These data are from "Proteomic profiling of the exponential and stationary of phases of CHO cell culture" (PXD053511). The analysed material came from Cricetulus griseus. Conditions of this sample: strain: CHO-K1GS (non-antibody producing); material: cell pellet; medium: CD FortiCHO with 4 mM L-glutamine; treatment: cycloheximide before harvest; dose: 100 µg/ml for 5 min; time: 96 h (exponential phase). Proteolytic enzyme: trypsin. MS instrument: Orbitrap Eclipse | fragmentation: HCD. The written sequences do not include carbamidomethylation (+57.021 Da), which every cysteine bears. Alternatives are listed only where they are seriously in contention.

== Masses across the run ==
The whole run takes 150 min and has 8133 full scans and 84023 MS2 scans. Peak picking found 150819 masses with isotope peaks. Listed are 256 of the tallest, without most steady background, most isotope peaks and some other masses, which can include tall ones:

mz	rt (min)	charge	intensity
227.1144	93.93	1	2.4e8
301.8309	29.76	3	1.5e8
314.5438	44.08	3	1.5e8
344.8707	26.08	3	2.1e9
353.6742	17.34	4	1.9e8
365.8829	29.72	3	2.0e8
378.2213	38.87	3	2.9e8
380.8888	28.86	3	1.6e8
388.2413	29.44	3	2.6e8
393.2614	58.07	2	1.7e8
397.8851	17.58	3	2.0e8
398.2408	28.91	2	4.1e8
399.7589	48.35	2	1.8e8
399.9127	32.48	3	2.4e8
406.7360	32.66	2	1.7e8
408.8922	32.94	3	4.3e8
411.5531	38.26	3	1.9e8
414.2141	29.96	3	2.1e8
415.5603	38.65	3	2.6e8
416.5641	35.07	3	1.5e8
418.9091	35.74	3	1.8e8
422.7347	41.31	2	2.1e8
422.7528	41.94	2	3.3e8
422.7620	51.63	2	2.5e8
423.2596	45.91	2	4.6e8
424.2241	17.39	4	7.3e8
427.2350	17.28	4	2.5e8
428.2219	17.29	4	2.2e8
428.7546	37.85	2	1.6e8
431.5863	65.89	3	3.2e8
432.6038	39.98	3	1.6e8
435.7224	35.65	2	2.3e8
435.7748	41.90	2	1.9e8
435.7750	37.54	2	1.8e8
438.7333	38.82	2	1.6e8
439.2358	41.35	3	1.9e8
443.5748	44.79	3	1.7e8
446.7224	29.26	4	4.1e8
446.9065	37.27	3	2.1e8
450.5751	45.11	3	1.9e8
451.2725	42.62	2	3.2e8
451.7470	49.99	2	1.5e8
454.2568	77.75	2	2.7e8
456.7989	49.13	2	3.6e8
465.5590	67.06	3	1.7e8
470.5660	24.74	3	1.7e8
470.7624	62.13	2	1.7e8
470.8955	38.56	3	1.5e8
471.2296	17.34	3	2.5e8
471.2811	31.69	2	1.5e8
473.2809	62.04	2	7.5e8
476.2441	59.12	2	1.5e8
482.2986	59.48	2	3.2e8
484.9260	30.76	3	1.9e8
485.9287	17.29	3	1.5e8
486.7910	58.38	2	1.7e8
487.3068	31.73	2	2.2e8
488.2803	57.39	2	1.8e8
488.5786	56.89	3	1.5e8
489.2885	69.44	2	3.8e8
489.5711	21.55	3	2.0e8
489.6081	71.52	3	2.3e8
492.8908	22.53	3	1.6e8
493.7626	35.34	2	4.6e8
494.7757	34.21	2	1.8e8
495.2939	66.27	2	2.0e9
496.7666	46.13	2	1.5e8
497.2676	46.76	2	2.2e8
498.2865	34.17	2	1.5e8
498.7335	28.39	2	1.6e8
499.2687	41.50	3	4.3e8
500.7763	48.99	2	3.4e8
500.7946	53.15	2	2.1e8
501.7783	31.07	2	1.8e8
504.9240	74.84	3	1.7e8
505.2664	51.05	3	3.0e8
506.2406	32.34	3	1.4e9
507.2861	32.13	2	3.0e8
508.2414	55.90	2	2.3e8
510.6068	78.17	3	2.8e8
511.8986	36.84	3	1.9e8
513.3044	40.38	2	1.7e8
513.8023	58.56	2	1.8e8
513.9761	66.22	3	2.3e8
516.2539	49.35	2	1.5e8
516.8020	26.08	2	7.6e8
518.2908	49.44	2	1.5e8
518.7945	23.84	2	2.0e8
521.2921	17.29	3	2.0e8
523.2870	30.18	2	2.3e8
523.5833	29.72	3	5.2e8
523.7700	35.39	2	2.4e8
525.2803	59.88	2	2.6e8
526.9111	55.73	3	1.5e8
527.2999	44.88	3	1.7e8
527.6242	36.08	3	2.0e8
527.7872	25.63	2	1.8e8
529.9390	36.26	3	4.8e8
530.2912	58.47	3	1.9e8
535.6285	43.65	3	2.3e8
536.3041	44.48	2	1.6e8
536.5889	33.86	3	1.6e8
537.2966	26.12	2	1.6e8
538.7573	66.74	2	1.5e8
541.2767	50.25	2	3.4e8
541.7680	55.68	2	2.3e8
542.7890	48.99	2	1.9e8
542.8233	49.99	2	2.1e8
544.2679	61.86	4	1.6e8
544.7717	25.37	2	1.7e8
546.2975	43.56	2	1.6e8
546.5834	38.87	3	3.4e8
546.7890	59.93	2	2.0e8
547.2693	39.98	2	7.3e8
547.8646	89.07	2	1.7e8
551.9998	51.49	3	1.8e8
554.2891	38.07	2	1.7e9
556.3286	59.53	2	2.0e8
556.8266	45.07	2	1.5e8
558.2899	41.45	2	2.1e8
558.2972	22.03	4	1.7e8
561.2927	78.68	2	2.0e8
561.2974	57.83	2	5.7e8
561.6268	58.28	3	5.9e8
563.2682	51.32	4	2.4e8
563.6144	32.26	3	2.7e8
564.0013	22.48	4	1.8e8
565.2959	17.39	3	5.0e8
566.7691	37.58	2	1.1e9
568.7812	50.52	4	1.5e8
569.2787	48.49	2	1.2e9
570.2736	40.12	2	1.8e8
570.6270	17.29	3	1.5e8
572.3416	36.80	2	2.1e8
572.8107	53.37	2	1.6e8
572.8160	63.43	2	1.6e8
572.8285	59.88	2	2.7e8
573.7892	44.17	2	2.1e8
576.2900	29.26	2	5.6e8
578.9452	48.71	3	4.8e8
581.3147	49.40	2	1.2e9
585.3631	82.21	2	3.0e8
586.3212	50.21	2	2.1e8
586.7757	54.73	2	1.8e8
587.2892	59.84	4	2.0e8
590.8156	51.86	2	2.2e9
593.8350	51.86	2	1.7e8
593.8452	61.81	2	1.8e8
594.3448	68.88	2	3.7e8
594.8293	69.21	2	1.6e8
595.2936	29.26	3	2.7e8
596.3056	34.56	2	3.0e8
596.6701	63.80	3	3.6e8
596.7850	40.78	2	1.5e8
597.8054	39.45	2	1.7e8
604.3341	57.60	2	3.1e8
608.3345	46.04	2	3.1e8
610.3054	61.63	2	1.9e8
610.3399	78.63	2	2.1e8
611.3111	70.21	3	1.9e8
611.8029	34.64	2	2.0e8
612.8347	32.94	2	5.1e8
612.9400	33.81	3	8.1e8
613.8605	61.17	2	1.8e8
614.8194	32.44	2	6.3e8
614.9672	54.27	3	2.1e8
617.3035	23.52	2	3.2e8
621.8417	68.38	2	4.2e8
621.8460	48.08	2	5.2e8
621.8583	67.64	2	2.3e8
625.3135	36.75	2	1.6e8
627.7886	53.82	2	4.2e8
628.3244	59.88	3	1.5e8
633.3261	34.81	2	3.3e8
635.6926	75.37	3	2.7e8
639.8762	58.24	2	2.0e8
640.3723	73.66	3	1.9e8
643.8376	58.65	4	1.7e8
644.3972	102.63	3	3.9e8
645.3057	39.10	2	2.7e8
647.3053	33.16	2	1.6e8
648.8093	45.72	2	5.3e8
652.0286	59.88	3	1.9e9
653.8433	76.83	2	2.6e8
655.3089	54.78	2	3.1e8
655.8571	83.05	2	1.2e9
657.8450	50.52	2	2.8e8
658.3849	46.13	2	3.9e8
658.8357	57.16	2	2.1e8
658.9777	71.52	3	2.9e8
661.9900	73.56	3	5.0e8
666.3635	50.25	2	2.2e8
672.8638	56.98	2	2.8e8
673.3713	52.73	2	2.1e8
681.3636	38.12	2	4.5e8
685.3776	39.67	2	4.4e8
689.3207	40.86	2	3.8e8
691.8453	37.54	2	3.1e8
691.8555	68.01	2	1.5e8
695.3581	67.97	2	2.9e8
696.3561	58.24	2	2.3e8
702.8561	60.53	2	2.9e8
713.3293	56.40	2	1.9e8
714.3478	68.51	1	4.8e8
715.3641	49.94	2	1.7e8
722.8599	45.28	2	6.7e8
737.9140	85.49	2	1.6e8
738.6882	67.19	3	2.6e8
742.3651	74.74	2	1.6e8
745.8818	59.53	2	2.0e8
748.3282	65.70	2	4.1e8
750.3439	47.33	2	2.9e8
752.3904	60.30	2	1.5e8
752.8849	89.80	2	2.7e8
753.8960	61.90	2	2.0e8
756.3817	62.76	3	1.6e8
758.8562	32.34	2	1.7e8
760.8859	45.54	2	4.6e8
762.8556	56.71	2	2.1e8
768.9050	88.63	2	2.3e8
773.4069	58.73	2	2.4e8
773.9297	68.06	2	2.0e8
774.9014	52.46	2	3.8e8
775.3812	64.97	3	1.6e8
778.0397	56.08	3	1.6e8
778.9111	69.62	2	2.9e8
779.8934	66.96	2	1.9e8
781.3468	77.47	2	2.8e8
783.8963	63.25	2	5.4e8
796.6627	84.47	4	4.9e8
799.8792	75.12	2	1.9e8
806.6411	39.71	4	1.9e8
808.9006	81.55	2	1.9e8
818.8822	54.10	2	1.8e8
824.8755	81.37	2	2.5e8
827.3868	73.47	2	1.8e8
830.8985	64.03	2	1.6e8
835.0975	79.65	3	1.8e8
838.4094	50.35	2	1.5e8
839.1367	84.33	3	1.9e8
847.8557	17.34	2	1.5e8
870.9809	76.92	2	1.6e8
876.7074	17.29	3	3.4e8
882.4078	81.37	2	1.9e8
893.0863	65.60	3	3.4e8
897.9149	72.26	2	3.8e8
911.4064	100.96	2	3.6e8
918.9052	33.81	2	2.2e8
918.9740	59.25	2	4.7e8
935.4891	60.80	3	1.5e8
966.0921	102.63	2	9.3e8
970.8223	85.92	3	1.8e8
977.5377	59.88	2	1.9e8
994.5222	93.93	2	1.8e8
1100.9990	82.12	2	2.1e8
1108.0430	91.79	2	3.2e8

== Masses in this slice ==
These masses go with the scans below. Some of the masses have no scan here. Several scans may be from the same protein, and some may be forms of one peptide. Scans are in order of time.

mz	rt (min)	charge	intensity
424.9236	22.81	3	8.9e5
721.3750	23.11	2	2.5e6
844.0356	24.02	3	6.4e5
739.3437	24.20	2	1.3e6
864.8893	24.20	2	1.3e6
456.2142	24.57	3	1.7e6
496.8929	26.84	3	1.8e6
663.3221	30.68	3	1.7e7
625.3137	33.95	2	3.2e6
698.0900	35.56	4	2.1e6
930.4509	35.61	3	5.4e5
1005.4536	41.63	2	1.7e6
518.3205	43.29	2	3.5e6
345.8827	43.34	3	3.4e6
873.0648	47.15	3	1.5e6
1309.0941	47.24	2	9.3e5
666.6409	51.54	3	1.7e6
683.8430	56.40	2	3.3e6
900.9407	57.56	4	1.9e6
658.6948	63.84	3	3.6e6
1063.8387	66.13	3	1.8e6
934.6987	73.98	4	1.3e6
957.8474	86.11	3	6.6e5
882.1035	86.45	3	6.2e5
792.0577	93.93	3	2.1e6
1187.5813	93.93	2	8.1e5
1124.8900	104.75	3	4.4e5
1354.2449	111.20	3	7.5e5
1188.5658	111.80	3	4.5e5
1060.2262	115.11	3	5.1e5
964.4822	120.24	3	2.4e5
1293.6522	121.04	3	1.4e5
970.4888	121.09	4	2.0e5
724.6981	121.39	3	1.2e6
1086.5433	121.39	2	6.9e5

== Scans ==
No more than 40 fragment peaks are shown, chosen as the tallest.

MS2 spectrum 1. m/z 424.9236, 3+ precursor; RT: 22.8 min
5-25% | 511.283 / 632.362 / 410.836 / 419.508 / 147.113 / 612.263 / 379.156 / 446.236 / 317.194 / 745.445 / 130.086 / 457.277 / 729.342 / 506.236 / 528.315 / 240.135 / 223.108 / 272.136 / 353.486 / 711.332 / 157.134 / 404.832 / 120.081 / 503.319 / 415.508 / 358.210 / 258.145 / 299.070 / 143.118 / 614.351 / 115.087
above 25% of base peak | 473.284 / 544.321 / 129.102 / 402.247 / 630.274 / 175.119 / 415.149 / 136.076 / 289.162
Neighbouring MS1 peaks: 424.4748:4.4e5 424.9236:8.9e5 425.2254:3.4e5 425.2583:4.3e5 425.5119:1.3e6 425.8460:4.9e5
Sequence: KTQVALEDKLK (prob. 0.99)
Protein: Actin filament-associated protein 1 (Afap1, A0A8C2MWP3)
Marked peaks: y1-H2O 129.102; b5-NH3 511.283; y5 632.362; y1 147.113; y6 745.445; y1-NH3 130.086; b4 457.277; b5 528.315; y4 503.319; b3 358.210; y5-H2O 614.351
Probable co-eluting peptide: EKAEGDVAALNR (3+, m/z 424.89): y1 175.119; b2 258.145; y2 289.162; y3 402.247; y4 473.284; y5 544.321; b6 630.274; b7 729.342

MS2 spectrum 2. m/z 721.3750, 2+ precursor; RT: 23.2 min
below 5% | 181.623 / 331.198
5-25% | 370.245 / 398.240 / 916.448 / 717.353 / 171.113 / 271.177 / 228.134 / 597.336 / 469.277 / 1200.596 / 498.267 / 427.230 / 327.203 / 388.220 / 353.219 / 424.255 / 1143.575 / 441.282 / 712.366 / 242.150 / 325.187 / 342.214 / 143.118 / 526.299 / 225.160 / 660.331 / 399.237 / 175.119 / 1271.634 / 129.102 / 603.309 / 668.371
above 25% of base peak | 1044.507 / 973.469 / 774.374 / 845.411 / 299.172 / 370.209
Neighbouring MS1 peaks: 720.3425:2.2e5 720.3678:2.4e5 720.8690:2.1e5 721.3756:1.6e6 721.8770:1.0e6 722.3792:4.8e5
Sequence: VAAGVAGAAGGGGGTGPSK (prob. 0.99)
Protein: Chromobox 6 (Cbx6, A0A3L7I2J6)
Marked peaks: y14 1044.507; y13 973.469; y10 774.374; y11 845.411; b4 299.172; y4-H2O 370.209; a5 370.245; b5 398.240; y12 916.448; y9 717.353; b2 171.113; a4 271.177; internal-AGV 228.134; b8 597.336; b6 469.277; y16 1200.596; y4 388.220; y15 1143.575; a6 441.282; precursor-H2O++ 712.366; b3 242.150; a2 143.118; b7 526.299; y8 660.331; y17 1271.634; y1-H2O 129.102; y7 603.309; b9 668.371; y3 331.198

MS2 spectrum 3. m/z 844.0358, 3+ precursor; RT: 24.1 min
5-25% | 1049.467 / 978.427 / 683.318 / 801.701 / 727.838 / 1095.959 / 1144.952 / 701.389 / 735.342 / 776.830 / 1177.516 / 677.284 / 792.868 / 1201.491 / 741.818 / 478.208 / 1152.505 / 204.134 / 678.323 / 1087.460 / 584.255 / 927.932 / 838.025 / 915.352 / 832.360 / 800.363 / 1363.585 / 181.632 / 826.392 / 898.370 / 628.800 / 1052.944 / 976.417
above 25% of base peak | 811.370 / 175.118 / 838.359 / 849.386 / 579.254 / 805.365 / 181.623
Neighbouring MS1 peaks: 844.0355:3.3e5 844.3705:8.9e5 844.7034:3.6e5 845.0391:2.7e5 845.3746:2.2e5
Sequence: KLSSERPS(ph)SDGEGAAENGVTCNGK (prob. 0.55); or KLSSERPSS(ph)DGEGAAENGVTCNGK (prob. 0.40)
Protein: Actin filament-associated protein 1 (Afap1, A0A8C2MWP3)
Marked peaks for the first candidate: precursor-H3PO4+++ 811.370; precursor-NH3+++ 838.359; y8 849.386; y5 579.254; y10 1049.467; y9 978.427; b15-H3PO4++ 727.838; y22-H3PO4++ 1095.959; y22++ 1144.952; b6 701.389; y7 735.342; b15++ 776.830; y12 1177.516; b12++ 677.284; y23++ 1201.491; y4 478.208; y23-H3PO4++ 1152.505; y2 204.134; y6 678.323; b10++ 584.255; precursor-H2O+++ 838.025; y18++ 915.352; y8-NH3 832.360; y14 1363.585; b17++ 898.370; b19++ 976.417

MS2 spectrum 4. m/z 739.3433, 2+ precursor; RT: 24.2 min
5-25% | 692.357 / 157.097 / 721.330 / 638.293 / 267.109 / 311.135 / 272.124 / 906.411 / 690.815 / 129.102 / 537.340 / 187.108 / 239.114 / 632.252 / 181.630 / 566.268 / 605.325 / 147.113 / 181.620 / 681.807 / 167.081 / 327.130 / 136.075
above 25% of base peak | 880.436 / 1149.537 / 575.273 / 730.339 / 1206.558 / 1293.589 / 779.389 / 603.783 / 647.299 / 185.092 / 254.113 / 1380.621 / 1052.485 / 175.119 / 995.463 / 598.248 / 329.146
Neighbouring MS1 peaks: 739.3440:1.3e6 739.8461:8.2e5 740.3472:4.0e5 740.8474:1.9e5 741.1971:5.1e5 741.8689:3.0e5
Sequence: PSSGPGDTSSSTLER (prob. 0.99)
Protein: DNA (cytosine-5-)-methyltransferase (A0A8C2MN27)
Marked peaks: y8 880.436; y11 1149.537; y11++ 575.273; precursor-H2O++ 730.339; y12 1206.558; y13 1293.589; y7 779.389; y12++ 603.783; y13++ 647.299; b2 185.092; b3-H2O 254.113; y14 1380.621; y10 1052.485; y1 175.119; y9 995.463; b7 598.248; b4 329.146; y6 692.357; a2 157.097; y13-H2O++ 638.293; b4-H2O 311.135; b3 272.124; y14++ 690.815; y11-H2O++ 566.268; y5 605.325; y14-H2O++ 681.807; b2-H2O 167.081; internal-GPGD 327.130

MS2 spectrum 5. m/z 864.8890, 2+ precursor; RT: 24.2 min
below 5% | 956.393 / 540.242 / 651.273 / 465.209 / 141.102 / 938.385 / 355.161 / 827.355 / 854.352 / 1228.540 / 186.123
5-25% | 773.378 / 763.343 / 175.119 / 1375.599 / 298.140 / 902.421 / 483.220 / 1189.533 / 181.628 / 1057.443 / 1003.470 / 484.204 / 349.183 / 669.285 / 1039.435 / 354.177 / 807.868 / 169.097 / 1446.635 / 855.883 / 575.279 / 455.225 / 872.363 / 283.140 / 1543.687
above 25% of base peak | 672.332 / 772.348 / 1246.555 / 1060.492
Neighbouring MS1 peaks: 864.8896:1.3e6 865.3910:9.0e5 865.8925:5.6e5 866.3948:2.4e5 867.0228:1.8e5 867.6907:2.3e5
Sequence: GGAPAEGEGTETPPESSR (prob. 0.99)
Protein: DNA (cytosine-5-)-methyltransferase (A0A8C2MN27)
Marked peaks: y6 672.332; y15++ 772.348; y12 1246.555; y10 1060.492; y7 773.378; y15-H2O++ 763.343; y1 175.119; y13 1375.599; internal-PAE 298.140; y8 902.421; b6 483.220; y11 1189.533; b12 1057.443; y9 1003.470; internal-PAEGE 484.204; y3 349.183; b8 669.285; b12-H2O 1039.435; b5 354.177; y16++ 807.868; internal-AP 169.097; y14 1446.635; precursor-H2O++ 855.883; y5 575.279; a6 455.225; b4 283.140; y15 1543.687; b11 956.393; b7 540.242; b8-H2O 651.273; b6-H2O 465.209; internal-AP-CO 141.102; b11-H2O 938.385; internal-PAEG 355.161; b10 827.355; y12-H2O 1228.540

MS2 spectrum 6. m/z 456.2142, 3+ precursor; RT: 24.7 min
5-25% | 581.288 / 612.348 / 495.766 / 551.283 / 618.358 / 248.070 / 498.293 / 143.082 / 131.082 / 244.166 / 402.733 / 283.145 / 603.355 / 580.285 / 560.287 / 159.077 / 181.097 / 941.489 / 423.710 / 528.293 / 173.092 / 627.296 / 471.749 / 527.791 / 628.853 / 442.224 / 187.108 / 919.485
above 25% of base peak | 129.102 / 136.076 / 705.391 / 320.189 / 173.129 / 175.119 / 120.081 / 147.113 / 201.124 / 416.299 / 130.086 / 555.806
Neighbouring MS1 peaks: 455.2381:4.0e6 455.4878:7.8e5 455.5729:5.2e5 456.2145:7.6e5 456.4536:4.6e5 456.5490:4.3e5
Sequence: SCEADVSSDLRK (prob. 0.99)
Protein: Histone PARylation factor 1 (A0A8C2QKW0)
Marked peaks: y1-H2O 129.102; y6 705.391; y1 147.113; y3 416.299; y1-NH3 130.086; y9++ 495.766; y10-H2O++ 551.283; y5 618.358; b2 248.070; y7++ 402.733; y10++ 560.287; y8 919.485

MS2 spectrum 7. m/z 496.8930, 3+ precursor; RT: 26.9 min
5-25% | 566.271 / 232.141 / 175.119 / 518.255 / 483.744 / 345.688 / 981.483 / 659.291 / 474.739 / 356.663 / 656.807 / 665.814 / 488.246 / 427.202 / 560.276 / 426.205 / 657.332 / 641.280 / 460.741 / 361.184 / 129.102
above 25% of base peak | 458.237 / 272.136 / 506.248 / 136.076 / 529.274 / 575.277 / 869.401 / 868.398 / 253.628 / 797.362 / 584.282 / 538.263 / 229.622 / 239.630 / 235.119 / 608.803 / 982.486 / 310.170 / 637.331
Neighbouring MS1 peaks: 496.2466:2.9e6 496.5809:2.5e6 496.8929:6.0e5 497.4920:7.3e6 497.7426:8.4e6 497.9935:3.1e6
Sequence: GHTQHFEDAFSGR (prob. 0.60); or anything else (prob. 0.40)
Protein: Cystine/glutamate transporter (H671_1g3489, A0A098KXA9), if the peptide is right
Marked peaks: y2 232.141; y1 175.119
Probable co-eluting peptide: RDPHLACVAYER (3+, m/z 496.25): b2 272.136; b4 506.248; y4 538.263; y5 637.331; y6 797.362; y7 868.398; y8 981.483

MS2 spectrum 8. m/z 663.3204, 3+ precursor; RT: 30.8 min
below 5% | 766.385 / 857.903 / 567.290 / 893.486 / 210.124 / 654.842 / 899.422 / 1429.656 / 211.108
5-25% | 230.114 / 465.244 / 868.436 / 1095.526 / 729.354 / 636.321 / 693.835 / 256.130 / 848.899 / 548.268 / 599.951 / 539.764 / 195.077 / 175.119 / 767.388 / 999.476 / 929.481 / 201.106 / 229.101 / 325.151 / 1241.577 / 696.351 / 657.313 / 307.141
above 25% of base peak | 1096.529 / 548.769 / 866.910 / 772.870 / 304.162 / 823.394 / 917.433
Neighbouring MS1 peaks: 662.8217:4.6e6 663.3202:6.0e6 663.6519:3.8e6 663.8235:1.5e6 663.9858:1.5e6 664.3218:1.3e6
Sequence: GPTSTSADNIDGTPVRDER (prob. 0.99)
Protein: Regulation of nuclear pre-mRNA domain-containing protein 2 (A0A8C2MSB4)
Marked peaks: y16++ 866.910; y14++ 772.870; y2 304.162; y15++ 823.394; y17++ 917.433; y8++ 465.244; y13++ 729.354; y11++ 636.321; y12++ 693.835; b3 256.130; y1 175.119; y8 929.481; b4-H2O 325.151; precursor-H2O+++ 657.313; y16-H2O++ 857.903

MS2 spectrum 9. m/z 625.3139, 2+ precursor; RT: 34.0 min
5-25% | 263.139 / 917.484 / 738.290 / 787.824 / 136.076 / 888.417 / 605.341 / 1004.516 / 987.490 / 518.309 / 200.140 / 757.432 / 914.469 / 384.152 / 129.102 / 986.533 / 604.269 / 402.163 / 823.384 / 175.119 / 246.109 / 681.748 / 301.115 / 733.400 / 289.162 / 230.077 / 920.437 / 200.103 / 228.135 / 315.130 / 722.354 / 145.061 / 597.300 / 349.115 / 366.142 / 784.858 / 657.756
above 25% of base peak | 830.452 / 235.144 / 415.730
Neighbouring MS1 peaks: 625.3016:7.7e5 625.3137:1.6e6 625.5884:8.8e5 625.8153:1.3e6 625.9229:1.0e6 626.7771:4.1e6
Sequence: SGTSSPQSPVFR (prob. 0.99)
Protein: Actin filament-associated protein 1 (Afap1, A0A8C2MWP3)
Marked peaks: y7 830.452; y7++ 415.730; y8 917.484; y5 605.341; y9 1004.516; y9-NH3 987.490; y4 518.309; b5-H2O 402.163; y1 175.119; b3 246.109; y6 733.400; b4-H2O 315.130; b2 145.061

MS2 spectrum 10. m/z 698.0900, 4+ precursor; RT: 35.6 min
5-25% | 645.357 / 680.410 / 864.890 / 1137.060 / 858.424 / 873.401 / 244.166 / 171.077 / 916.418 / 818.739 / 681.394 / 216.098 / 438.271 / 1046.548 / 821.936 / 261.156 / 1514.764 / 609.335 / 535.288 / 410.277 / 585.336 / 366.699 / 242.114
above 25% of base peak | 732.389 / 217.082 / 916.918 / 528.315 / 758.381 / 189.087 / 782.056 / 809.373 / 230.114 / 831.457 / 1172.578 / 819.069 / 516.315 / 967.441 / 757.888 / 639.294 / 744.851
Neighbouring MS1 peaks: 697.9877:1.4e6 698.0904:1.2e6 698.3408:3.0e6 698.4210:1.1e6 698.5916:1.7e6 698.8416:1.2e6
Sequence: SETQAGSEEEVKPELESQVSEGSKPK (prob. 0.90)
Protein: THUMP domain-containing protein 1 (H671_3g9171, A0A061IDD6)
Marked peaks: y7 732.389; b2 217.082; y21+++ 758.381; a2 189.087; y22+++ 782.056; internal-TQ 230.114; y8 831.457; y22++ 1172.578; y5 516.315; y14++ 757.888; y6 645.357; y21++ 1137.060; y24+++ 858.424; y2 244.166; internal-SQ 216.098; y10 1046.548; y15++ 821.936; y14 1514.764; y7++ 366.699

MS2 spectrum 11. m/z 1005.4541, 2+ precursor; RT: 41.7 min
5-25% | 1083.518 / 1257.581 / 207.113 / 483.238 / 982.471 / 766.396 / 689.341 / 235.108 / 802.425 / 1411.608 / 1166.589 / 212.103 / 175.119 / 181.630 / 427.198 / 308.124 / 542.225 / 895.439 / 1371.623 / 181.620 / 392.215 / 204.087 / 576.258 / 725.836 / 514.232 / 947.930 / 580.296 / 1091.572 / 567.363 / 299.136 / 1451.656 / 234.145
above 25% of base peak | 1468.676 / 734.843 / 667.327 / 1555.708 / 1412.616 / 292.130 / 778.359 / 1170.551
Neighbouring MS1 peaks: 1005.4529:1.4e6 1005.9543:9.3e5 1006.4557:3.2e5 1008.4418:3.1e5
Sequence: SFGYSPNSSTSEVSSTSASK (prob. 0.99)
Protein: Regulation of nuclear pre-mRNA domain-containing protein 2 (A0A8C2MSB4)
Marked peaks: y15 1468.676; y15++ 734.843; y7 667.327; y16 1555.708; b3 292.130; y16++ 778.359; y12 1170.551; y11 1083.518; y13 1257.581; a2 207.113; y10 982.471; y8 766.396; b2 235.108; internal-PN 212.103; internal-GYS 308.124; b5 542.225; y9 895.439; y14 1371.623; y4 392.215; y15-H2O++ 725.836; a5 514.232; y6 580.296; internal-SPN 299.136; y15-NH3 1451.656; y2 234.145

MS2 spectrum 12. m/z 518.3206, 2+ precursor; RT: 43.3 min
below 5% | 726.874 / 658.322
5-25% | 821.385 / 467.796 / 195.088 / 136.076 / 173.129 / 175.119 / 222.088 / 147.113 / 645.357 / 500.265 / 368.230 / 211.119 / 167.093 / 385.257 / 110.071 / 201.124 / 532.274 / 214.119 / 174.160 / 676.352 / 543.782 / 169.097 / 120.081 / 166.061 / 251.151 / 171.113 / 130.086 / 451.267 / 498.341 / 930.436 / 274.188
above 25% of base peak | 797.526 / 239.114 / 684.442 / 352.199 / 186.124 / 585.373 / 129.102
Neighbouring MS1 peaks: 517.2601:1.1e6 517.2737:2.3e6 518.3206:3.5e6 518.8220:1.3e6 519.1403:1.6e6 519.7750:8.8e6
Sequence: THIVSIPLR (prob. 0.99)
Protein: Actin filament-associated protein 1 (Afap1, A0A8C2MWP3)
Marked peaks: y7 797.526; b2 239.114; y6 684.442; b3 352.199; y5 585.373; y8++ 467.796; internal-SI-CO 173.129; y1 175.119; y3-NH3 368.230; a2 211.119; y3 385.257; immonium H 110.071; internal-SI 201.124; internal-HI 251.151; b4 451.267; y4 498.341

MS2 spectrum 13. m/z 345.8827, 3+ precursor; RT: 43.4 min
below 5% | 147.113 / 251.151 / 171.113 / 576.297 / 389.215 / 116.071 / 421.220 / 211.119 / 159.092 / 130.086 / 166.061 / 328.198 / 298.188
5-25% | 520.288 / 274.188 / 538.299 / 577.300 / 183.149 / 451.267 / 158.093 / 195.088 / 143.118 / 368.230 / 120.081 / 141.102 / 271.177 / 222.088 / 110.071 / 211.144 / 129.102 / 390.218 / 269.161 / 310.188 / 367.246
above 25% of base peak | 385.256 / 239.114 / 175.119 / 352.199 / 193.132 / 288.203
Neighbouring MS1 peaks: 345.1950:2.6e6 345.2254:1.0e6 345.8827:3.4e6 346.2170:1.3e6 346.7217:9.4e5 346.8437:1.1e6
Same neutral mass as scan 12, in a different charge state and at about the same time. Recurring here: scan 12's b2, b3, b4, y1 and y3.
Sequence: THIVSIPLR (prob. 0.99)
Protein: Actin filament-associated protein 1 (Afap1, A0A8C2MWP3)
Marked peaks: y3 385.256; b2 239.114; y1 175.119; b3 352.199; y3++ 193.132; y2 288.203; b5-H2O 520.288; b5 538.299; internal-IP-CO 183.149; b4 451.267; y1-NH3 158.093; y3-NH3 368.230; y2-NH3 271.177; immonium H 110.071; internal-IP 211.144; y3-H2O 367.246; internal-HI 251.151; a2 211.119

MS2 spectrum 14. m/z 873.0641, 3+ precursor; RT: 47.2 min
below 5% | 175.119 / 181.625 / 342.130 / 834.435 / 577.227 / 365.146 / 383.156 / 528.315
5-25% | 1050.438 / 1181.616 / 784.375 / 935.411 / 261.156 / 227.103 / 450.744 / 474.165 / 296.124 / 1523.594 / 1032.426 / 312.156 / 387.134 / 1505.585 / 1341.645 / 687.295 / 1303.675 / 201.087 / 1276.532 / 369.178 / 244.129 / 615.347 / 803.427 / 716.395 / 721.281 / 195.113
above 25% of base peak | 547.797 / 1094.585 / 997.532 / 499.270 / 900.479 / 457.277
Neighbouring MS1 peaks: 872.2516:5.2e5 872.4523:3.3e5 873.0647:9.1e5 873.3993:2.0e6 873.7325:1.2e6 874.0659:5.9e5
Sequence: EAYSGSSGPVDPECSPPPSTSAPVNK (prob. 0.99)
Protein: Actin filament-associated protein 1 (Afap1, A0A8C2MWP3)
Marked peaks: y11++ 547.797; y11 1094.585; y10 997.532; y10++ 499.270; y9 900.479; y4 457.277; b11 1050.438; y12 1181.616; y15++ 784.375; b10 935.411; y2 261.156; internal-PE 227.103; y9++ 450.744; internal-PECS 474.165; b15 1523.594; b11-H2O 1032.426; internal-PVD 312.156; internal-PEC 387.134; b15-H2O 1505.585; y13 1341.645; b2 201.087; b13 1276.532; internal-GPVD 369.178; y2-NH3 244.129; y6 615.347; y8 803.427; y7 716.395; b8-H2O 721.281; internal-PP 195.113; internal-DPE 342.130; b6-H2O 577.227; y5 528.315

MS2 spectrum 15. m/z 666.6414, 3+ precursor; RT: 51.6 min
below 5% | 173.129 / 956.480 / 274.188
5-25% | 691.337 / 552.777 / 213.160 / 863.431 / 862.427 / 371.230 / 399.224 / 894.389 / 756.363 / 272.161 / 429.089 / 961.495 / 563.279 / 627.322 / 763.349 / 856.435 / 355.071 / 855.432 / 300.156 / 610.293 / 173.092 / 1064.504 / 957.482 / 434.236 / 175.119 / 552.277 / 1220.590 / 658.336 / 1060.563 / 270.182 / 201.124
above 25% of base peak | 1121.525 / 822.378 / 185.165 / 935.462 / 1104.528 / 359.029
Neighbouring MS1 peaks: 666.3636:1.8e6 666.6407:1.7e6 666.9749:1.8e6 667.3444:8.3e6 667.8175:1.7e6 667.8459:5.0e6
Sequence: LSDTADYQPIMSSYNHR (prob. 0.90)
Protein: Regulation of nuclear pre-mRNA domain-containing protein 2 (A0A8C2MSB4)
Marked peaks: b10 1104.528; b8 894.389; y6 763.349; y1 175.119; b2 201.124; a2 173.129
Probable co-eluting peptide: LVGEIMQETGTR (2+, m/z 667.34): b2 213.160; b3 270.182; b4 399.224; y4 434.236; y5 563.279; y6 691.337; y7 822.378; y8 935.462; y9 1064.504; y10 1121.525; y11 1220.590

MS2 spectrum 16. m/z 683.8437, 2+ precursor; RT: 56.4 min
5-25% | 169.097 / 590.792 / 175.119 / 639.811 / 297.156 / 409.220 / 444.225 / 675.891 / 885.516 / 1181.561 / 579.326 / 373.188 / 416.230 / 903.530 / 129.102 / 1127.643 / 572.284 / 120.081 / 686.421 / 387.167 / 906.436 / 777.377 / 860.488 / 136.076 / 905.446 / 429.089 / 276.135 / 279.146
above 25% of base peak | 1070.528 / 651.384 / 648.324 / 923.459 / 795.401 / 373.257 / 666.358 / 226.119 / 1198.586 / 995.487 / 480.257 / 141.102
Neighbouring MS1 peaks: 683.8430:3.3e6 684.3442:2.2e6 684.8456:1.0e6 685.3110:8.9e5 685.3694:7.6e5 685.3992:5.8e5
Sequence: APQFQESVASFR (prob. 0.99)
Protein: Regulation of nuclear pre-mRNA domain-containing protein 2 (A0A8C2MSB4)
Marked peaks: y9 1070.528; y11++ 648.324; y8 923.459; y7 795.401; y6 666.358; internal-PQ 226.119; y10 1198.586; y4 480.257; a2 141.102; b2 169.097; y10-H2O++ 590.792; y1 175.119; y11-NH3++ 639.811; b3 297.156; y3 409.220; b4 444.225; y10-NH3 1181.561; y5 579.326; internal-PQF 373.188; a4 416.230; b5 572.284; immonium F 120.081; y8-NH3 906.436; y8-H2O 905.446; internal-QF 276.135; b3-H2O 279.146

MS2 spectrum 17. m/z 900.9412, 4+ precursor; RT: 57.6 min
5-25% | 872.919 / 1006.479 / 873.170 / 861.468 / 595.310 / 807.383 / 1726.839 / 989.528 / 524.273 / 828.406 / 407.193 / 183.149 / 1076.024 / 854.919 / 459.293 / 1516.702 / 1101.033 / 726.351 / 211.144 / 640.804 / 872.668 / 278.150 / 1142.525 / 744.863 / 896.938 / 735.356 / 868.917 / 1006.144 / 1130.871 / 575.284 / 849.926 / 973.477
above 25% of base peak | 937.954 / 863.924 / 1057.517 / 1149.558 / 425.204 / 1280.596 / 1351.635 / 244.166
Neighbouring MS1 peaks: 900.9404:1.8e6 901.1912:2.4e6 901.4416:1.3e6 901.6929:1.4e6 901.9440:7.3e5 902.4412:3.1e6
Sequence: LPSSSLGFTGTHNTSPAAPPTEVAMCQSSEVSKPK (prob. 0.90)
Protein: Regulation of nuclear pre-mRNA domain-containing protein 2 (A0A8C2MSB4)
Marked peaks: y17++ 937.954; b18++ 863.924; y20++ 1057.517; y10 1149.558; internal-PPTE 425.204; y11 1280.596; y12 1351.635; y2 244.166; y34++++ iso1 872.919; y29+++ iso1 1006.479; y34++++ iso2 873.170; y8 861.468; internal-PPTEVA 595.310; b18 1726.839; y9 989.528; internal-PPTEV 524.273; b17++ 828.406; internal-FTGT 407.193; a2 183.149; b22++ 1076.024; b18-H2O++ 854.919; y4 459.293; y21++ 1101.033; b2 211.144; y11++ 640.804; y34++++ 872.668; b15-H2O++ 735.356; y29+++ 1006.144; y33+++ 1130.871; y10++ 575.284; y18++ 973.477

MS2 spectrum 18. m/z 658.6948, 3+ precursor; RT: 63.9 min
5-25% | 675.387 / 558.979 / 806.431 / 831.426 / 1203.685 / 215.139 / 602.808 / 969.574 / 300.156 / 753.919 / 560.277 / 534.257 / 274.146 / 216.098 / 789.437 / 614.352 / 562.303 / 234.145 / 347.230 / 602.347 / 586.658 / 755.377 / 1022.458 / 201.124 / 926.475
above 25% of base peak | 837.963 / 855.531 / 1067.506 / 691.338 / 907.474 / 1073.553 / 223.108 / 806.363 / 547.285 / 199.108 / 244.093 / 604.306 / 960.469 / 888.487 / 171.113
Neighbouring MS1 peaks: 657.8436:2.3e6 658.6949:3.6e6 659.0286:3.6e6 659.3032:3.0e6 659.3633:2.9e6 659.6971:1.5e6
Sequence: TPTPATTTPHNPLANILSK (prob. 0.99)
Protein: Regulation of nuclear pre-mRNA domain-containing protein 2 (A0A8C2MSB4)
Marked peaks: y16++ 837.963; y8 855.531; b2 199.108; y17++ 888.487; a2 171.113; y16+++ 558.979; y11 1203.685; y9 969.574; b3 300.156; y14++ 753.919; b11++ 560.277; y15++ 789.437; y2 234.145; y3 347.230; y11++ 602.347
Probable co-eluting peptide: SYCTMIQGMVK (2+, m/z 659.31): y5 562.303; y6 675.387; y7 806.431; y8 907.474; y9 1067.506

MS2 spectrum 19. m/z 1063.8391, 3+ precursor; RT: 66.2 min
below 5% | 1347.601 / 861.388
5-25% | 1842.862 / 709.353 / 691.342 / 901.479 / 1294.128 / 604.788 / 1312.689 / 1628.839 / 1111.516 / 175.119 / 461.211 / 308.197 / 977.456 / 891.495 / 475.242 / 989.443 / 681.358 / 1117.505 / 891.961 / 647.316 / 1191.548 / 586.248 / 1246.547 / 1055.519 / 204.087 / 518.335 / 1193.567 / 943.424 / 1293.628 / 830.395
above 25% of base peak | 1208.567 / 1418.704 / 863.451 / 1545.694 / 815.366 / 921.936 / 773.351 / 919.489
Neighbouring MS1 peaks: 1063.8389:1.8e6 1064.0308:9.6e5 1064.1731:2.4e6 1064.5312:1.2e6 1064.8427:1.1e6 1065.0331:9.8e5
Sequence: GTSSDGVSLSNLTQPSLPTTEQQQEEHYR (prob. 0.90)
Protein: Regulation of nuclear pre-mRNA domain-containing protein 2 (A0A8C2MSB4)
Marked peaks: y12 1545.694; y15++ 921.936; y12++ 773.351; y15 1842.862; y22++ iso1 1294.128; y1 175.119; y16-NH3++ 977.456; y3 475.242; y7 989.443; y8 1117.505; b7-H2O 586.248; y9 1246.547; y20++ 1193.567; y22++ 1293.628; y10 1347.601; y6 861.388

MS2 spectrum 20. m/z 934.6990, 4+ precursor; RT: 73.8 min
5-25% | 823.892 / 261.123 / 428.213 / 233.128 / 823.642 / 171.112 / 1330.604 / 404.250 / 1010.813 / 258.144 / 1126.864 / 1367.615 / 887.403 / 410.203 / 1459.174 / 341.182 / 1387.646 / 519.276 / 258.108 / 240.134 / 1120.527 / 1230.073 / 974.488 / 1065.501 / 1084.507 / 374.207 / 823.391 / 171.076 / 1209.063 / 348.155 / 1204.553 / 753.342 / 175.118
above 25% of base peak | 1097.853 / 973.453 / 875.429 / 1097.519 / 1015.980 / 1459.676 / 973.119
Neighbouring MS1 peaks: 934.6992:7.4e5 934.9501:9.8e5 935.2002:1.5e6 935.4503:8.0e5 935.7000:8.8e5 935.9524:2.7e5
Sequence: AVSTSPYLGSISNGYAHPSGTALHYDDVPCVN(deam)GSLK (prob. 0.90)
Protein: Actin filament-associated protein 1 (Afap1, A0A8C2MWP3)
Marked peaks: y31+++ iso1 1097.853; y28+++ iso1 973.453; y8 875.429; y31+++ 1097.519; y19++ 1015.980; y28++ iso1 1459.676; y28+++ 973.119; internal-PY 261.123; b5-H2O 428.213; internal-PY-CO 233.128; b2 171.112; y25++ 1330.604; y4 404.250; y29+++ 1010.813; b3 258.144; y12 1367.615; y25+++ 887.403; y28++ 1459.174; b4-H2O 341.182; y5 519.276; b3-H2O 240.134; y23++ 1230.073; y9 974.488; y20++ 1084.507; internal-PYL 374.207; internal-SPY 348.155; y11 1204.553

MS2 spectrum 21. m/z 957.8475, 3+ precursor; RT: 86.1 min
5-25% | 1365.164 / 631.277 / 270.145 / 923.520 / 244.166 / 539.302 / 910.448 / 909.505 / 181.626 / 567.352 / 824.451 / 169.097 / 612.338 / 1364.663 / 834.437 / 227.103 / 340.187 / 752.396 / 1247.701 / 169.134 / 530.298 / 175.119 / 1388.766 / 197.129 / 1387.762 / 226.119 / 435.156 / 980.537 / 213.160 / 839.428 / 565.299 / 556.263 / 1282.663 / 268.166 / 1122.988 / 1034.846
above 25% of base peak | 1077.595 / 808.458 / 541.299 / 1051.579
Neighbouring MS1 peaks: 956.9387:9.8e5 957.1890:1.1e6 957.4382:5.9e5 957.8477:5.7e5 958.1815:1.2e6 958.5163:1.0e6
Sequence: VLSPAVEQVQPVMTSDLPATPVAPAEPK (prob. 0.90)
Protein: Coiled-coil and C2 domain-containing protein 1B (Cc2d1b, G3GVZ4)
Marked peaks: y11 1077.595; y8 808.458; y5 541.299; b10 1051.579; internal-PVMTSD 631.277; internal-PAT 270.145; b9 923.520; y2 244.166; y11++ 539.302; y9 909.505; b6 567.352; b8 824.451; internal-PA 169.097; y6 612.338; internal-EP 227.103; b12 1247.701; internal-PV-CO 169.134; y11-H2O++ 530.298; internal-PV 197.129; internal-QP 226.119; internal-MTSD 435.156; y10 980.537; b2 213.160; internal-PVAPAE 565.299; internal-PAV 268.166

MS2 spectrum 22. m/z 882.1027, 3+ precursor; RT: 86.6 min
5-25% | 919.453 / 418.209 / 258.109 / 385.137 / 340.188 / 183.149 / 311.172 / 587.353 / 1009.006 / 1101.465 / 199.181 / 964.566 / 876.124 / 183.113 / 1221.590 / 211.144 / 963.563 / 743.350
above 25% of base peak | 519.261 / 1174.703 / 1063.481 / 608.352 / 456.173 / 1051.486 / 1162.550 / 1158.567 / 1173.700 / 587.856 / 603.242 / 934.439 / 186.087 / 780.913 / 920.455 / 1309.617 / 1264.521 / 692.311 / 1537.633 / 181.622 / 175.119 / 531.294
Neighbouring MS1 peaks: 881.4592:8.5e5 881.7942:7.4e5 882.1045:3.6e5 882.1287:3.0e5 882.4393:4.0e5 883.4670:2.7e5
Sequence: VTQPSGEEPALSNLGLPFSSFDHSK (prob. 0.60); or anything else (prob. 0.40)
Protein: Polycomb group RING finger protein 1 (I79_019601, G3I7V2), if the peptide is right
Marked peaks: y9 1051.486; y22++ 1158.567; b3-H2O 311.172; b2-H2O 183.113; y11 1221.590

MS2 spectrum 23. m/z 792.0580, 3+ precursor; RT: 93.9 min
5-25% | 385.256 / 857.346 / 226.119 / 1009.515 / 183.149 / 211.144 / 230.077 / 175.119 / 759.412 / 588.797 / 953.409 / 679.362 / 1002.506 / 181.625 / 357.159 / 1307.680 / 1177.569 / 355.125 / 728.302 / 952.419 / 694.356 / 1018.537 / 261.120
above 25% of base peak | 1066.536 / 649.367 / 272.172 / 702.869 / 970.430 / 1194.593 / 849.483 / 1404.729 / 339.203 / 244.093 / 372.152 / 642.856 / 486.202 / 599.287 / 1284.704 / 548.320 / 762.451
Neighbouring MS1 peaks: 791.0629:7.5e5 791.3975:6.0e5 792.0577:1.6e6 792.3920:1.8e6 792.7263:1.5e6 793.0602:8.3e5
Sequence: DQQPQMELPLQGCSITYIPR (prob. 0.99)
Protein: Actin filament-associated protein 1 (Afap1, A0A8C2MWP3)
Marked peaks: y9 1066.536; y5 649.367; y2 272.172; y12++ 702.869; b8 970.430; y10 1194.593; y7 849.483; y12 1404.729; internal-PLQ 339.203; b2 244.093; b3 372.152; internal-PQME 486.202; internal-PQMEL 599.287; y4 548.320; y6 762.451; y3 385.256; b7 857.346; internal-QP 226.119; y8 1009.515; internal-LP-CO 183.149; internal-LP 211.144; y1 175.119; y13++ 759.412; y10-H2O++ 588.797; b8-NH3 953.409; internal-PQM 357.159; y11 1307.680; y10-NH3 1177.569; b3-NH3 355.125; b6 728.302; b8-H2O 952.419; y12-NH3++ 694.356

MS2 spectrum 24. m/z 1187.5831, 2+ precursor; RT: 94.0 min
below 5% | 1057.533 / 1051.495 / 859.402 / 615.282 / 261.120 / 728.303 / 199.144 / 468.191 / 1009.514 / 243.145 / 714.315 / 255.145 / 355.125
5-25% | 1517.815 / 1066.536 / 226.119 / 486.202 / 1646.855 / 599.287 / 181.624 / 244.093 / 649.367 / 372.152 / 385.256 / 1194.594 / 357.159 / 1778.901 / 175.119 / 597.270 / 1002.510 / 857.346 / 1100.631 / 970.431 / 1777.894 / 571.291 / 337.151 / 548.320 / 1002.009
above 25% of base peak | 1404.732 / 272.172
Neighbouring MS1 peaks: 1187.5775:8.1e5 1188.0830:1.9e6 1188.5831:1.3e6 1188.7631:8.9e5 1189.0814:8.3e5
Same neutral mass as scan 23, at another charge and at about the same time. Recurring here: that scan's y2, y3, y4, y5, y8, y9, y10 and y12.
Sequence: DQQPQMELPLQGCSITYIPR (prob. 0.99)
Protein: Actin filament-associated protein 1 (Afap1, A0A8C2MWP3)
Marked peaks: y12 1404.732; y2 272.172; y13 1517.815; y9 1066.536; internal-QP 226.119; internal-PQME 486.202; y14 1646.855; internal-PQMEL 599.287; b2 244.093; y5 649.367; b3 372.152; y3 385.256; y10 1194.594; internal-PQM 357.159; y15 iso1 1778.901; y1 175.119; y17++ iso1 1002.510; b7 857.346; b8 970.431; y15 1777.894; y4 548.320; y17++ 1002.009; y18-NH3++ 1057.533; b6 728.303; y8 1009.514; y2-NH3 255.145; b3-NH3 355.125

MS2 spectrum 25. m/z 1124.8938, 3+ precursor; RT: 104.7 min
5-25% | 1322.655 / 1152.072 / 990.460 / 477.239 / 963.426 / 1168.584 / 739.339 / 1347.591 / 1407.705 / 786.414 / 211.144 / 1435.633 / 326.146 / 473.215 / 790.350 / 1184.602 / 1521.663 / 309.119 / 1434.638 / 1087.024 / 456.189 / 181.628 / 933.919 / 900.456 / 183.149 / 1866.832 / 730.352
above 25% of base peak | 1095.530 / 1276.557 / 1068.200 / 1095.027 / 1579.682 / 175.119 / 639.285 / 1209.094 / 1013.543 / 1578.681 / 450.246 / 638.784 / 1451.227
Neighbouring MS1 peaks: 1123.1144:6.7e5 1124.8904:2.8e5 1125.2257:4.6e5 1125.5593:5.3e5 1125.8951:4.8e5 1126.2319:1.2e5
Sequence: GNPGFSGLNLNIPILSSLGSSAPSESHSSDFQR (prob. 0.90)
Protein: Regulation of nuclear pre-mRNA domain-containing protein 2 (A0A8C2MSB4)
Marked peaks: y21++ iso1 1095.530; y11 1276.557; y21++ 1095.027; y15 iso1 1579.682; y1 175.119; y11++ iso1 639.285; y15 1578.681; y3 450.246; y11++ 638.784; y8 963.426; y6 739.339; y12 1347.591; internal-IP 211.144; y13 iso1 1435.633; b4 326.146; b5 473.215; b12 1184.602; y14 1521.663; b4-NH3 309.119; y13 1434.638; b5-NH3 456.189; internal-IP-CO 183.149; b8 730.352

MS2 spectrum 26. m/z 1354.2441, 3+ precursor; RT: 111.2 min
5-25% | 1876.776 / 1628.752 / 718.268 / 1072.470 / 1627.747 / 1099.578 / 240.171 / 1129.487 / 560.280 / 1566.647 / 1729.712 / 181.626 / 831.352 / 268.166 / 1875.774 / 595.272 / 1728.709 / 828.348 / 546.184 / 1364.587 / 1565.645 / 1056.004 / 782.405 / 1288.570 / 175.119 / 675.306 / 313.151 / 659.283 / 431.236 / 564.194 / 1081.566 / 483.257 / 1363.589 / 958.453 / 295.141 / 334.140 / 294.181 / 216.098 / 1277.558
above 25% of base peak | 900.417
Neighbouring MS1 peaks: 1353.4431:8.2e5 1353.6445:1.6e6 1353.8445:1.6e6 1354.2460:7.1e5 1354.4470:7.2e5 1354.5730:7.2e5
Sequence: unknown

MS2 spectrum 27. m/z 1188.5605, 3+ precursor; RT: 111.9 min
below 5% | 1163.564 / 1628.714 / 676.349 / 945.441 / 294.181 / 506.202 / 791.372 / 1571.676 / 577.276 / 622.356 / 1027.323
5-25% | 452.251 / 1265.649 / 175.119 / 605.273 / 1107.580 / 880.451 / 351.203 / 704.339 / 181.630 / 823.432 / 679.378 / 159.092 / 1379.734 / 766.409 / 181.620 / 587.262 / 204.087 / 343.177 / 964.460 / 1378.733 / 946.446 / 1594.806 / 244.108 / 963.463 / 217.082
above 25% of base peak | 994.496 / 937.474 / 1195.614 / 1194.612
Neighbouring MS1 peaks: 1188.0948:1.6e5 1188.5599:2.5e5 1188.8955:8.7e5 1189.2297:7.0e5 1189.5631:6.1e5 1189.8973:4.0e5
Sequence: VGWFDVSTAGSSFDNGPSSASELASLGGGGSGGLTGFK (prob. 0.99)
Protein: Regulation of nuclear pre-mRNA domain-containing protein 2 (A0A8C2MSB4)
Marked peaks: y12 994.496; y11 937.474; y14 iso1 1195.614; y14 1194.612; y4 452.251; y15 1265.649; b5 605.273; y13 1107.580; y10 880.451; y3 351.203; b6 704.339; y9 823.432; y7 679.378; immonium W 159.092; y16 iso1 1379.734; y8 766.409; b5-H2O 587.262; b3 343.177; b9 iso1 964.460; y16 1378.733; y18 1594.806; internal-GW 244.108; b9 963.463; internal-SE 217.082; a6 676.349; b9-H2O 945.441; y2 294.181; internal-GWFD 506.202; b7 791.372; a5 577.276; y6 622.356

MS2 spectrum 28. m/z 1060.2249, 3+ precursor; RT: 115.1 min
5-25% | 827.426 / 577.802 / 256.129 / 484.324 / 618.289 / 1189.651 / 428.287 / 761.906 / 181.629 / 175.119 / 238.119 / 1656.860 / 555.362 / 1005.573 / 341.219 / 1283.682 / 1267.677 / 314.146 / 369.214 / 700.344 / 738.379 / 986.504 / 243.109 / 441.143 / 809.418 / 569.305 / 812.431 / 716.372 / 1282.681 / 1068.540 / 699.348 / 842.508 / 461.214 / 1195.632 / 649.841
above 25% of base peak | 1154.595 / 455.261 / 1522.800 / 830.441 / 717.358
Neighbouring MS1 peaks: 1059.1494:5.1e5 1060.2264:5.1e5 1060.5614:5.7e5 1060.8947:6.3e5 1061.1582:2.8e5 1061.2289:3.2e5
Sequence: DAGFGGLVLPGGSVASSLAPSALPAGNVFNPPNK (prob. 0.90)
Protein: SR-related and CTD-associated factor 8 isoform X4 (Scaf8, A0A9J7FGC2)
Marked peaks: y11 1154.595; y4 455.261; y15 1522.800; b9 830.441; b8 717.358; y11++ 577.802; internal-APS 256.129; b7 618.289; y15++ 761.906; internal-APS-H2O 238.119; b19 1656.860; y12 1267.677; internal-SLAP 369.214; y9 986.504; y5 569.305; b9-H2O 812.431; y6 716.372; b8-H2O 699.348
Probable co-eluting peptide: NQAFIEMNTEEAANTMVNYYTSVAPVLR (3+, m/z 1059.51): y1 175.119; b2 243.109; b3 314.146; b4 461.214; y4 484.324; y5 555.362; y8 842.508; y9 1005.573; y11 1282.681

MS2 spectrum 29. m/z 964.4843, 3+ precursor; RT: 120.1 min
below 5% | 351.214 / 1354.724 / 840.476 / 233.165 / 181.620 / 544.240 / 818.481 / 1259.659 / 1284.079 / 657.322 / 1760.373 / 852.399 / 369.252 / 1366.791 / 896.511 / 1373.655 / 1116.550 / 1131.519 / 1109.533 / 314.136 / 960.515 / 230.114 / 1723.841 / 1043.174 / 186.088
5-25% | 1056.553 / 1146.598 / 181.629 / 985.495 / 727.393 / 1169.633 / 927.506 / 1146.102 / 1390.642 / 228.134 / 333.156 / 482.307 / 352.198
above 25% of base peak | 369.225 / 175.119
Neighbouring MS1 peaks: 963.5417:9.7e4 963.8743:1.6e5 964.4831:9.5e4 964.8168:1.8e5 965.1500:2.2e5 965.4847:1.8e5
Sequence: ATQQDLTNLFEEFGQIESINMIPPR (prob. 0.99)
Protein: SR-related and CTD-associated factor 8 isoform X4 (Scaf8, A0A9J7FGC2)
Marked peaks: y3 369.225; y1 175.119; y9 1056.553; b9 985.495; y6 727.393; y10 1169.633; y8 927.506; b12 1390.642; internal-NL 228.134; internal-FGQ 333.156; y4 482.307; y3-NH3 352.198; y3-H2O 351.214; y12 1354.724; y7 840.476; b5 544.240; b6 657.322; internal-TQ 230.114; internal-GQ 186.088

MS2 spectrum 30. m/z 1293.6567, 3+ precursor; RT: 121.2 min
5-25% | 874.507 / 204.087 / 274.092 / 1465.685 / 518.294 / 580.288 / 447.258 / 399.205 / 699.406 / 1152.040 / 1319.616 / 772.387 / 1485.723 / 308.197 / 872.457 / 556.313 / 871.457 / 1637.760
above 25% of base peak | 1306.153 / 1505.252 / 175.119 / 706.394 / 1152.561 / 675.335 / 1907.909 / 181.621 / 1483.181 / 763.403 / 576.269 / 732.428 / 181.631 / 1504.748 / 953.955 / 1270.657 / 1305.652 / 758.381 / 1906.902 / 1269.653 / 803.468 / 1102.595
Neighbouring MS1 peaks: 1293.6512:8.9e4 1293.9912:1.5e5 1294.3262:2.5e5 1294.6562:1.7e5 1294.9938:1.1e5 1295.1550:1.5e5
Sequence: VDFAELPVPPGFPPIPGLEPSTGVEEDSMAATLATAQK (prob. 0.90)
Protein: Coiled-coil and C2 domain-containing protein 1B (Cc2d1b, G3GVZ4)
Marked peaks: y30++ iso1 1505.252; b6 675.335; y19 iso1 1907.909; y7 732.428; y30++ 1504.748; y19++ 953.955; b12 iso1 1270.657; y26++ 1305.652; y19 1906.902; b12 1269.653; y8 803.468; y9 874.507; y14 1465.685; y5 518.294; y4 447.258; internal-PPGF 399.205; y13-NH3 1319.616; b7 772.387; internal-PPI 308.197; b8 iso1 872.457; b8 871.457

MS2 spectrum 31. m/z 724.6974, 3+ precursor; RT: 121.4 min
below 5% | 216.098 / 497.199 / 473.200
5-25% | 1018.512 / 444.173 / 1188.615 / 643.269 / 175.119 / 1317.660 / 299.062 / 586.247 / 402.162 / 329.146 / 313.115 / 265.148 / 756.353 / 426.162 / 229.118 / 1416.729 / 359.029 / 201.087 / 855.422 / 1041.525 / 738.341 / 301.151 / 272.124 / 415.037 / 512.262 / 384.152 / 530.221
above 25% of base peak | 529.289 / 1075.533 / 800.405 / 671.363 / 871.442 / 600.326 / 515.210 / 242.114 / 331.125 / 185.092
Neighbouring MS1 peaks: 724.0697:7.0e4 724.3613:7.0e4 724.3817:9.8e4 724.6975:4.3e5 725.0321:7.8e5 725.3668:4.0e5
Sequence: (ac)-AAGSDAAGLVELGFAEAAPAWR (prob. 0.99)
Protein: Programmed cell death protein 2 (Pdcd2, A0A3L7I7X1)
Marked peaks: y4 529.289; y10 1075.533; y7 800.405; y6 671.363; y8 871.442; y5 600.326; b6 515.210; b3 242.114; internal-AGSD 331.125; b2 185.092; y9 1018.512; b5 444.173; y11 1188.615; b8 643.269; y1 175.119; y12 1317.660; b7 586.247; b4 329.146; y4++ 265.148; b9 756.353; b5-H2O 426.162; internal-VE 229.118; y13 1416.729; internal-AE 201.087; b10 855.422; b9-H2O 738.341; a4 301.151; internal-AEA 272.124; y4-NH3 512.262; internal-AGS 216.098; b6-H2O 497.199

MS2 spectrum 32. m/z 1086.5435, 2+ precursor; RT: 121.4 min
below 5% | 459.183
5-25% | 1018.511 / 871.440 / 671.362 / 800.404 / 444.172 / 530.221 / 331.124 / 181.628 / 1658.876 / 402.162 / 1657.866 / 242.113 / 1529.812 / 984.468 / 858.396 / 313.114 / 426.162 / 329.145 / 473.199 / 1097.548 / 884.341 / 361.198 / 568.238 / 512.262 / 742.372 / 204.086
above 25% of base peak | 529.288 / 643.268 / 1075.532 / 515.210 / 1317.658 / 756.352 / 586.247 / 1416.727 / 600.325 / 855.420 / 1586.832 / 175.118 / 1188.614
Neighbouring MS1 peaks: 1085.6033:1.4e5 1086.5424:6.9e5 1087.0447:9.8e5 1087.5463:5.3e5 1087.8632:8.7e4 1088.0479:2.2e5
Same neutral mass as scan 31, in a different charge state and at about the same time. Recurring here: scan 31's y6, y7, y8, y9, y10, y11, y12 and y13.
Sequence: (ac)-AAGSDAAGLVELGFAEAAPAWR (prob. 0.99)
Protein: Programmed cell death protein 2 (Pdcd2, A0A3L7I7X1)
Marked peaks: y4 529.288; b8 643.268; y10 1075.532; b6 515.210; y12 1317.658; b9 756.352; b7 586.247; y13 1416.727; y5 600.325; b10 855.420; y15 1586.832; y1 175.118; y11 1188.614; y9 1018.511; y8 871.440; y6 671.362; y7 800.404; b5 444.172; internal-AGSD 331.124; y16 iso1 1658.876; y16 1657.866; b3 242.113; y14 1529.812; b11 984.468; b5-H2O 426.162; b4 329.145; b12 1097.548; y2 361.198; b7-H2O 568.238; y4-NH3 512.262

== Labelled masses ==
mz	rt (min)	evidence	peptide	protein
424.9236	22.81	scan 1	KTQVALEDKLK	Afap1
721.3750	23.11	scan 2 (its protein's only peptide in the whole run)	VAAGVAGAAGGGGGTGPSK	Cbx6 (rests on one peptide)
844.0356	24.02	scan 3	KLSSERPS(ph)SDGEGAAENGVTCNGK (site uncertain)	Afap1
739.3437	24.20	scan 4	PSSGPGDTSSSTLER	DNA (cytosine-5-)-methyltransferase (A0A8C2MN27)
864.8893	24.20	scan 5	GGAPAEGEGTETPPESSR	DNA (cytosine-5-)-methyltransferase (A0A8C2MN27)
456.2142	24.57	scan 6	SCEADVSSDLRK	Histone PARylation factor 1 (A0A8C2QKW0)
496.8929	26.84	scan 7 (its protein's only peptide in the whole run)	GHTQHFEDAFSGR (uncertain)	Cystine/glutamate transporter (A0A098KXA9), if the peptide is right (rests on one peptide)
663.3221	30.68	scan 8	GPTSTSADNIDGTPVRDER	Regulation of nuclear pre-mRNA domain-containing protein 2 (A0A8C2MSB4)
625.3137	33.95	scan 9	SGTSSPQSPVFR	Afap1
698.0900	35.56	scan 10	SETQAGSEEEVKPELESQVSEGSKPK	THUMP domain-containing protein 1 (A0A061IDD6)
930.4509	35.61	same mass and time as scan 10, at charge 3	SETQAGSEEEVKPELESQVSEGSKPK	THUMP domain-containing protein 1 (A0A061IDD6)
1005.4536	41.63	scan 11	SFGYSPNSSTSEVSSTSASK	Regulation of nuclear pre-mRNA domain-containing protein 2 (A0A8C2MSB4)
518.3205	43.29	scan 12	THIVSIPLR	Afap1
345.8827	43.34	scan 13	THIVSIPLR	Afap1
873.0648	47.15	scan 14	EAYSGSSGPVDPECSPPPSTSAPVNK	Afap1
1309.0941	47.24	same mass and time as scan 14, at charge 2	EAYSGSSGPVDPECSPPPSTSAPVNK	Afap1
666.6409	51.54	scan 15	LSDTADYQPIMSSYNHR	Regulation of nuclear pre-mRNA domain-containing protein 2 (A0A8C2MSB4)
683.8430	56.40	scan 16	APQFQESVASFR	Regulation of nuclear pre-mRNA domain-containing protein 2 (A0A8C2MSB4)
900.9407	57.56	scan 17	LPSSSLGFTGTHNTSPAAPPTEVAMCQSSEVSKPK	Regulation of nuclear pre-mRNA domain-containing protein 2 (A0A8C2MSB4)
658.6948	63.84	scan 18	TPTPATTTPHNPLANILSK	Regulation of nuclear pre-mRNA domain-containing protein 2 (A0A8C2MSB4)
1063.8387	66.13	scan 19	GTSSDGVSLSNLTQPSLPTTEQQQEEHYR	Regulation of nuclear pre-mRNA domain-containing protein 2 (A0A8C2MSB4)
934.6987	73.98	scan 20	AVSTSPYLGSISNGYAHPSGTALHYDDVPCVN(deam)GSLK	Afap1
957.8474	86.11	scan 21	VLSPAVEQVQPVMTSDLPATPVAPAEPK	Cc2d1b
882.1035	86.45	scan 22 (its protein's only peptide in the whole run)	VTQPSGEEPALSNLGLPFSSFDHSK (uncertain)	Polycomb group RING finger protein 1 (G3I7V2), if the peptide is right (rests on one peptide)
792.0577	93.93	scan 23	DQQPQMELPLQGCSITYIPR	Afap1
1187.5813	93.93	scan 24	DQQPQMELPLQGCSITYIPR	Afap1
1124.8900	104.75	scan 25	GNPGFSGLNLNIPILSSLGSSAPSESHSSDFQR	Regulation of nuclear pre-mRNA domain-containing protein 2 (A0A8C2MSB4)
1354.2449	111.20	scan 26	not assigned	-
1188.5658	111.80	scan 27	VGWFDVSTAGSSFDNGPSSASELASLGGGGSGGLTGFK	Regulation of nuclear pre-mRNA domain-containing protein 2 (A0A8C2MSB4)
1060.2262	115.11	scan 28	DAGFGGLVLPGGSVASSLAPSALPAGNVFNPPNK	Scaf8
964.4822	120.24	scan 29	ATQQDLTNLFEEFGQIESINMIPPR	Scaf8
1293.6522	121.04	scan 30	VDFAELPVPPGFPPIPGLEPSTGVEEDSMAATLATAQK	Cc2d1b
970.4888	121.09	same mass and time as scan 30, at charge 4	VDFAELPVPPGFPPIPGLEPSTGVEEDSMAATLATAQK	Cc2d1b
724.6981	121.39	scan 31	(ac)-AAGSDAAGLVELGFAEAAPAWR	Pdcd2
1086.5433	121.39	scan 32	(ac)-AAGSDAAGLVELGFAEAAPAWR	Pdcd2

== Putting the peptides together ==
- Scans 1, 3, 9, 12, 13, 14, 20, 23 and 24: 7 peptides of Actin filament-associated protein 1 (Afap1, A0A8C2MWP3). These scans cover residues 189-208, 246-271, 277-300, 386-394, 478-513, 607-617 and 662-673 of its 744 residues.
- Scans 4 and 5: 2 peptides of DNA (cytosine-5-)-methyltransferase (A0A8C2MN27). These scans cover residues 5-19 and 112-129 of its 911 residues.
- Scans 8, 11, 15, 16, 17, 18, 19, 25 and 27: 9 peptides of Regulation of nuclear pre-mRNA domain-containing protein 2 (A0A8C2MSB4). These scans cover residues 513-531, 607-626, 642-676, 696-747, 881-897, 1051-1079, 1143-1180 and 1188-1199 of its 1469 residues.
- Scans 21 and 30: 2 peptides of Coiled-coil and C2 domain-containing protein 1B (Cc2d1b, G3GVZ4). These scans cover residues 357-384 and 436-473 of its 851 residues.
- Scans 28 and 29: 2 peptides of SR-related and CTD-associated factor 8 isoform X4 (Scaf8, A0A9J7FGC2). These scans cover residues 489-513 and 730-763 of its 1270 residues.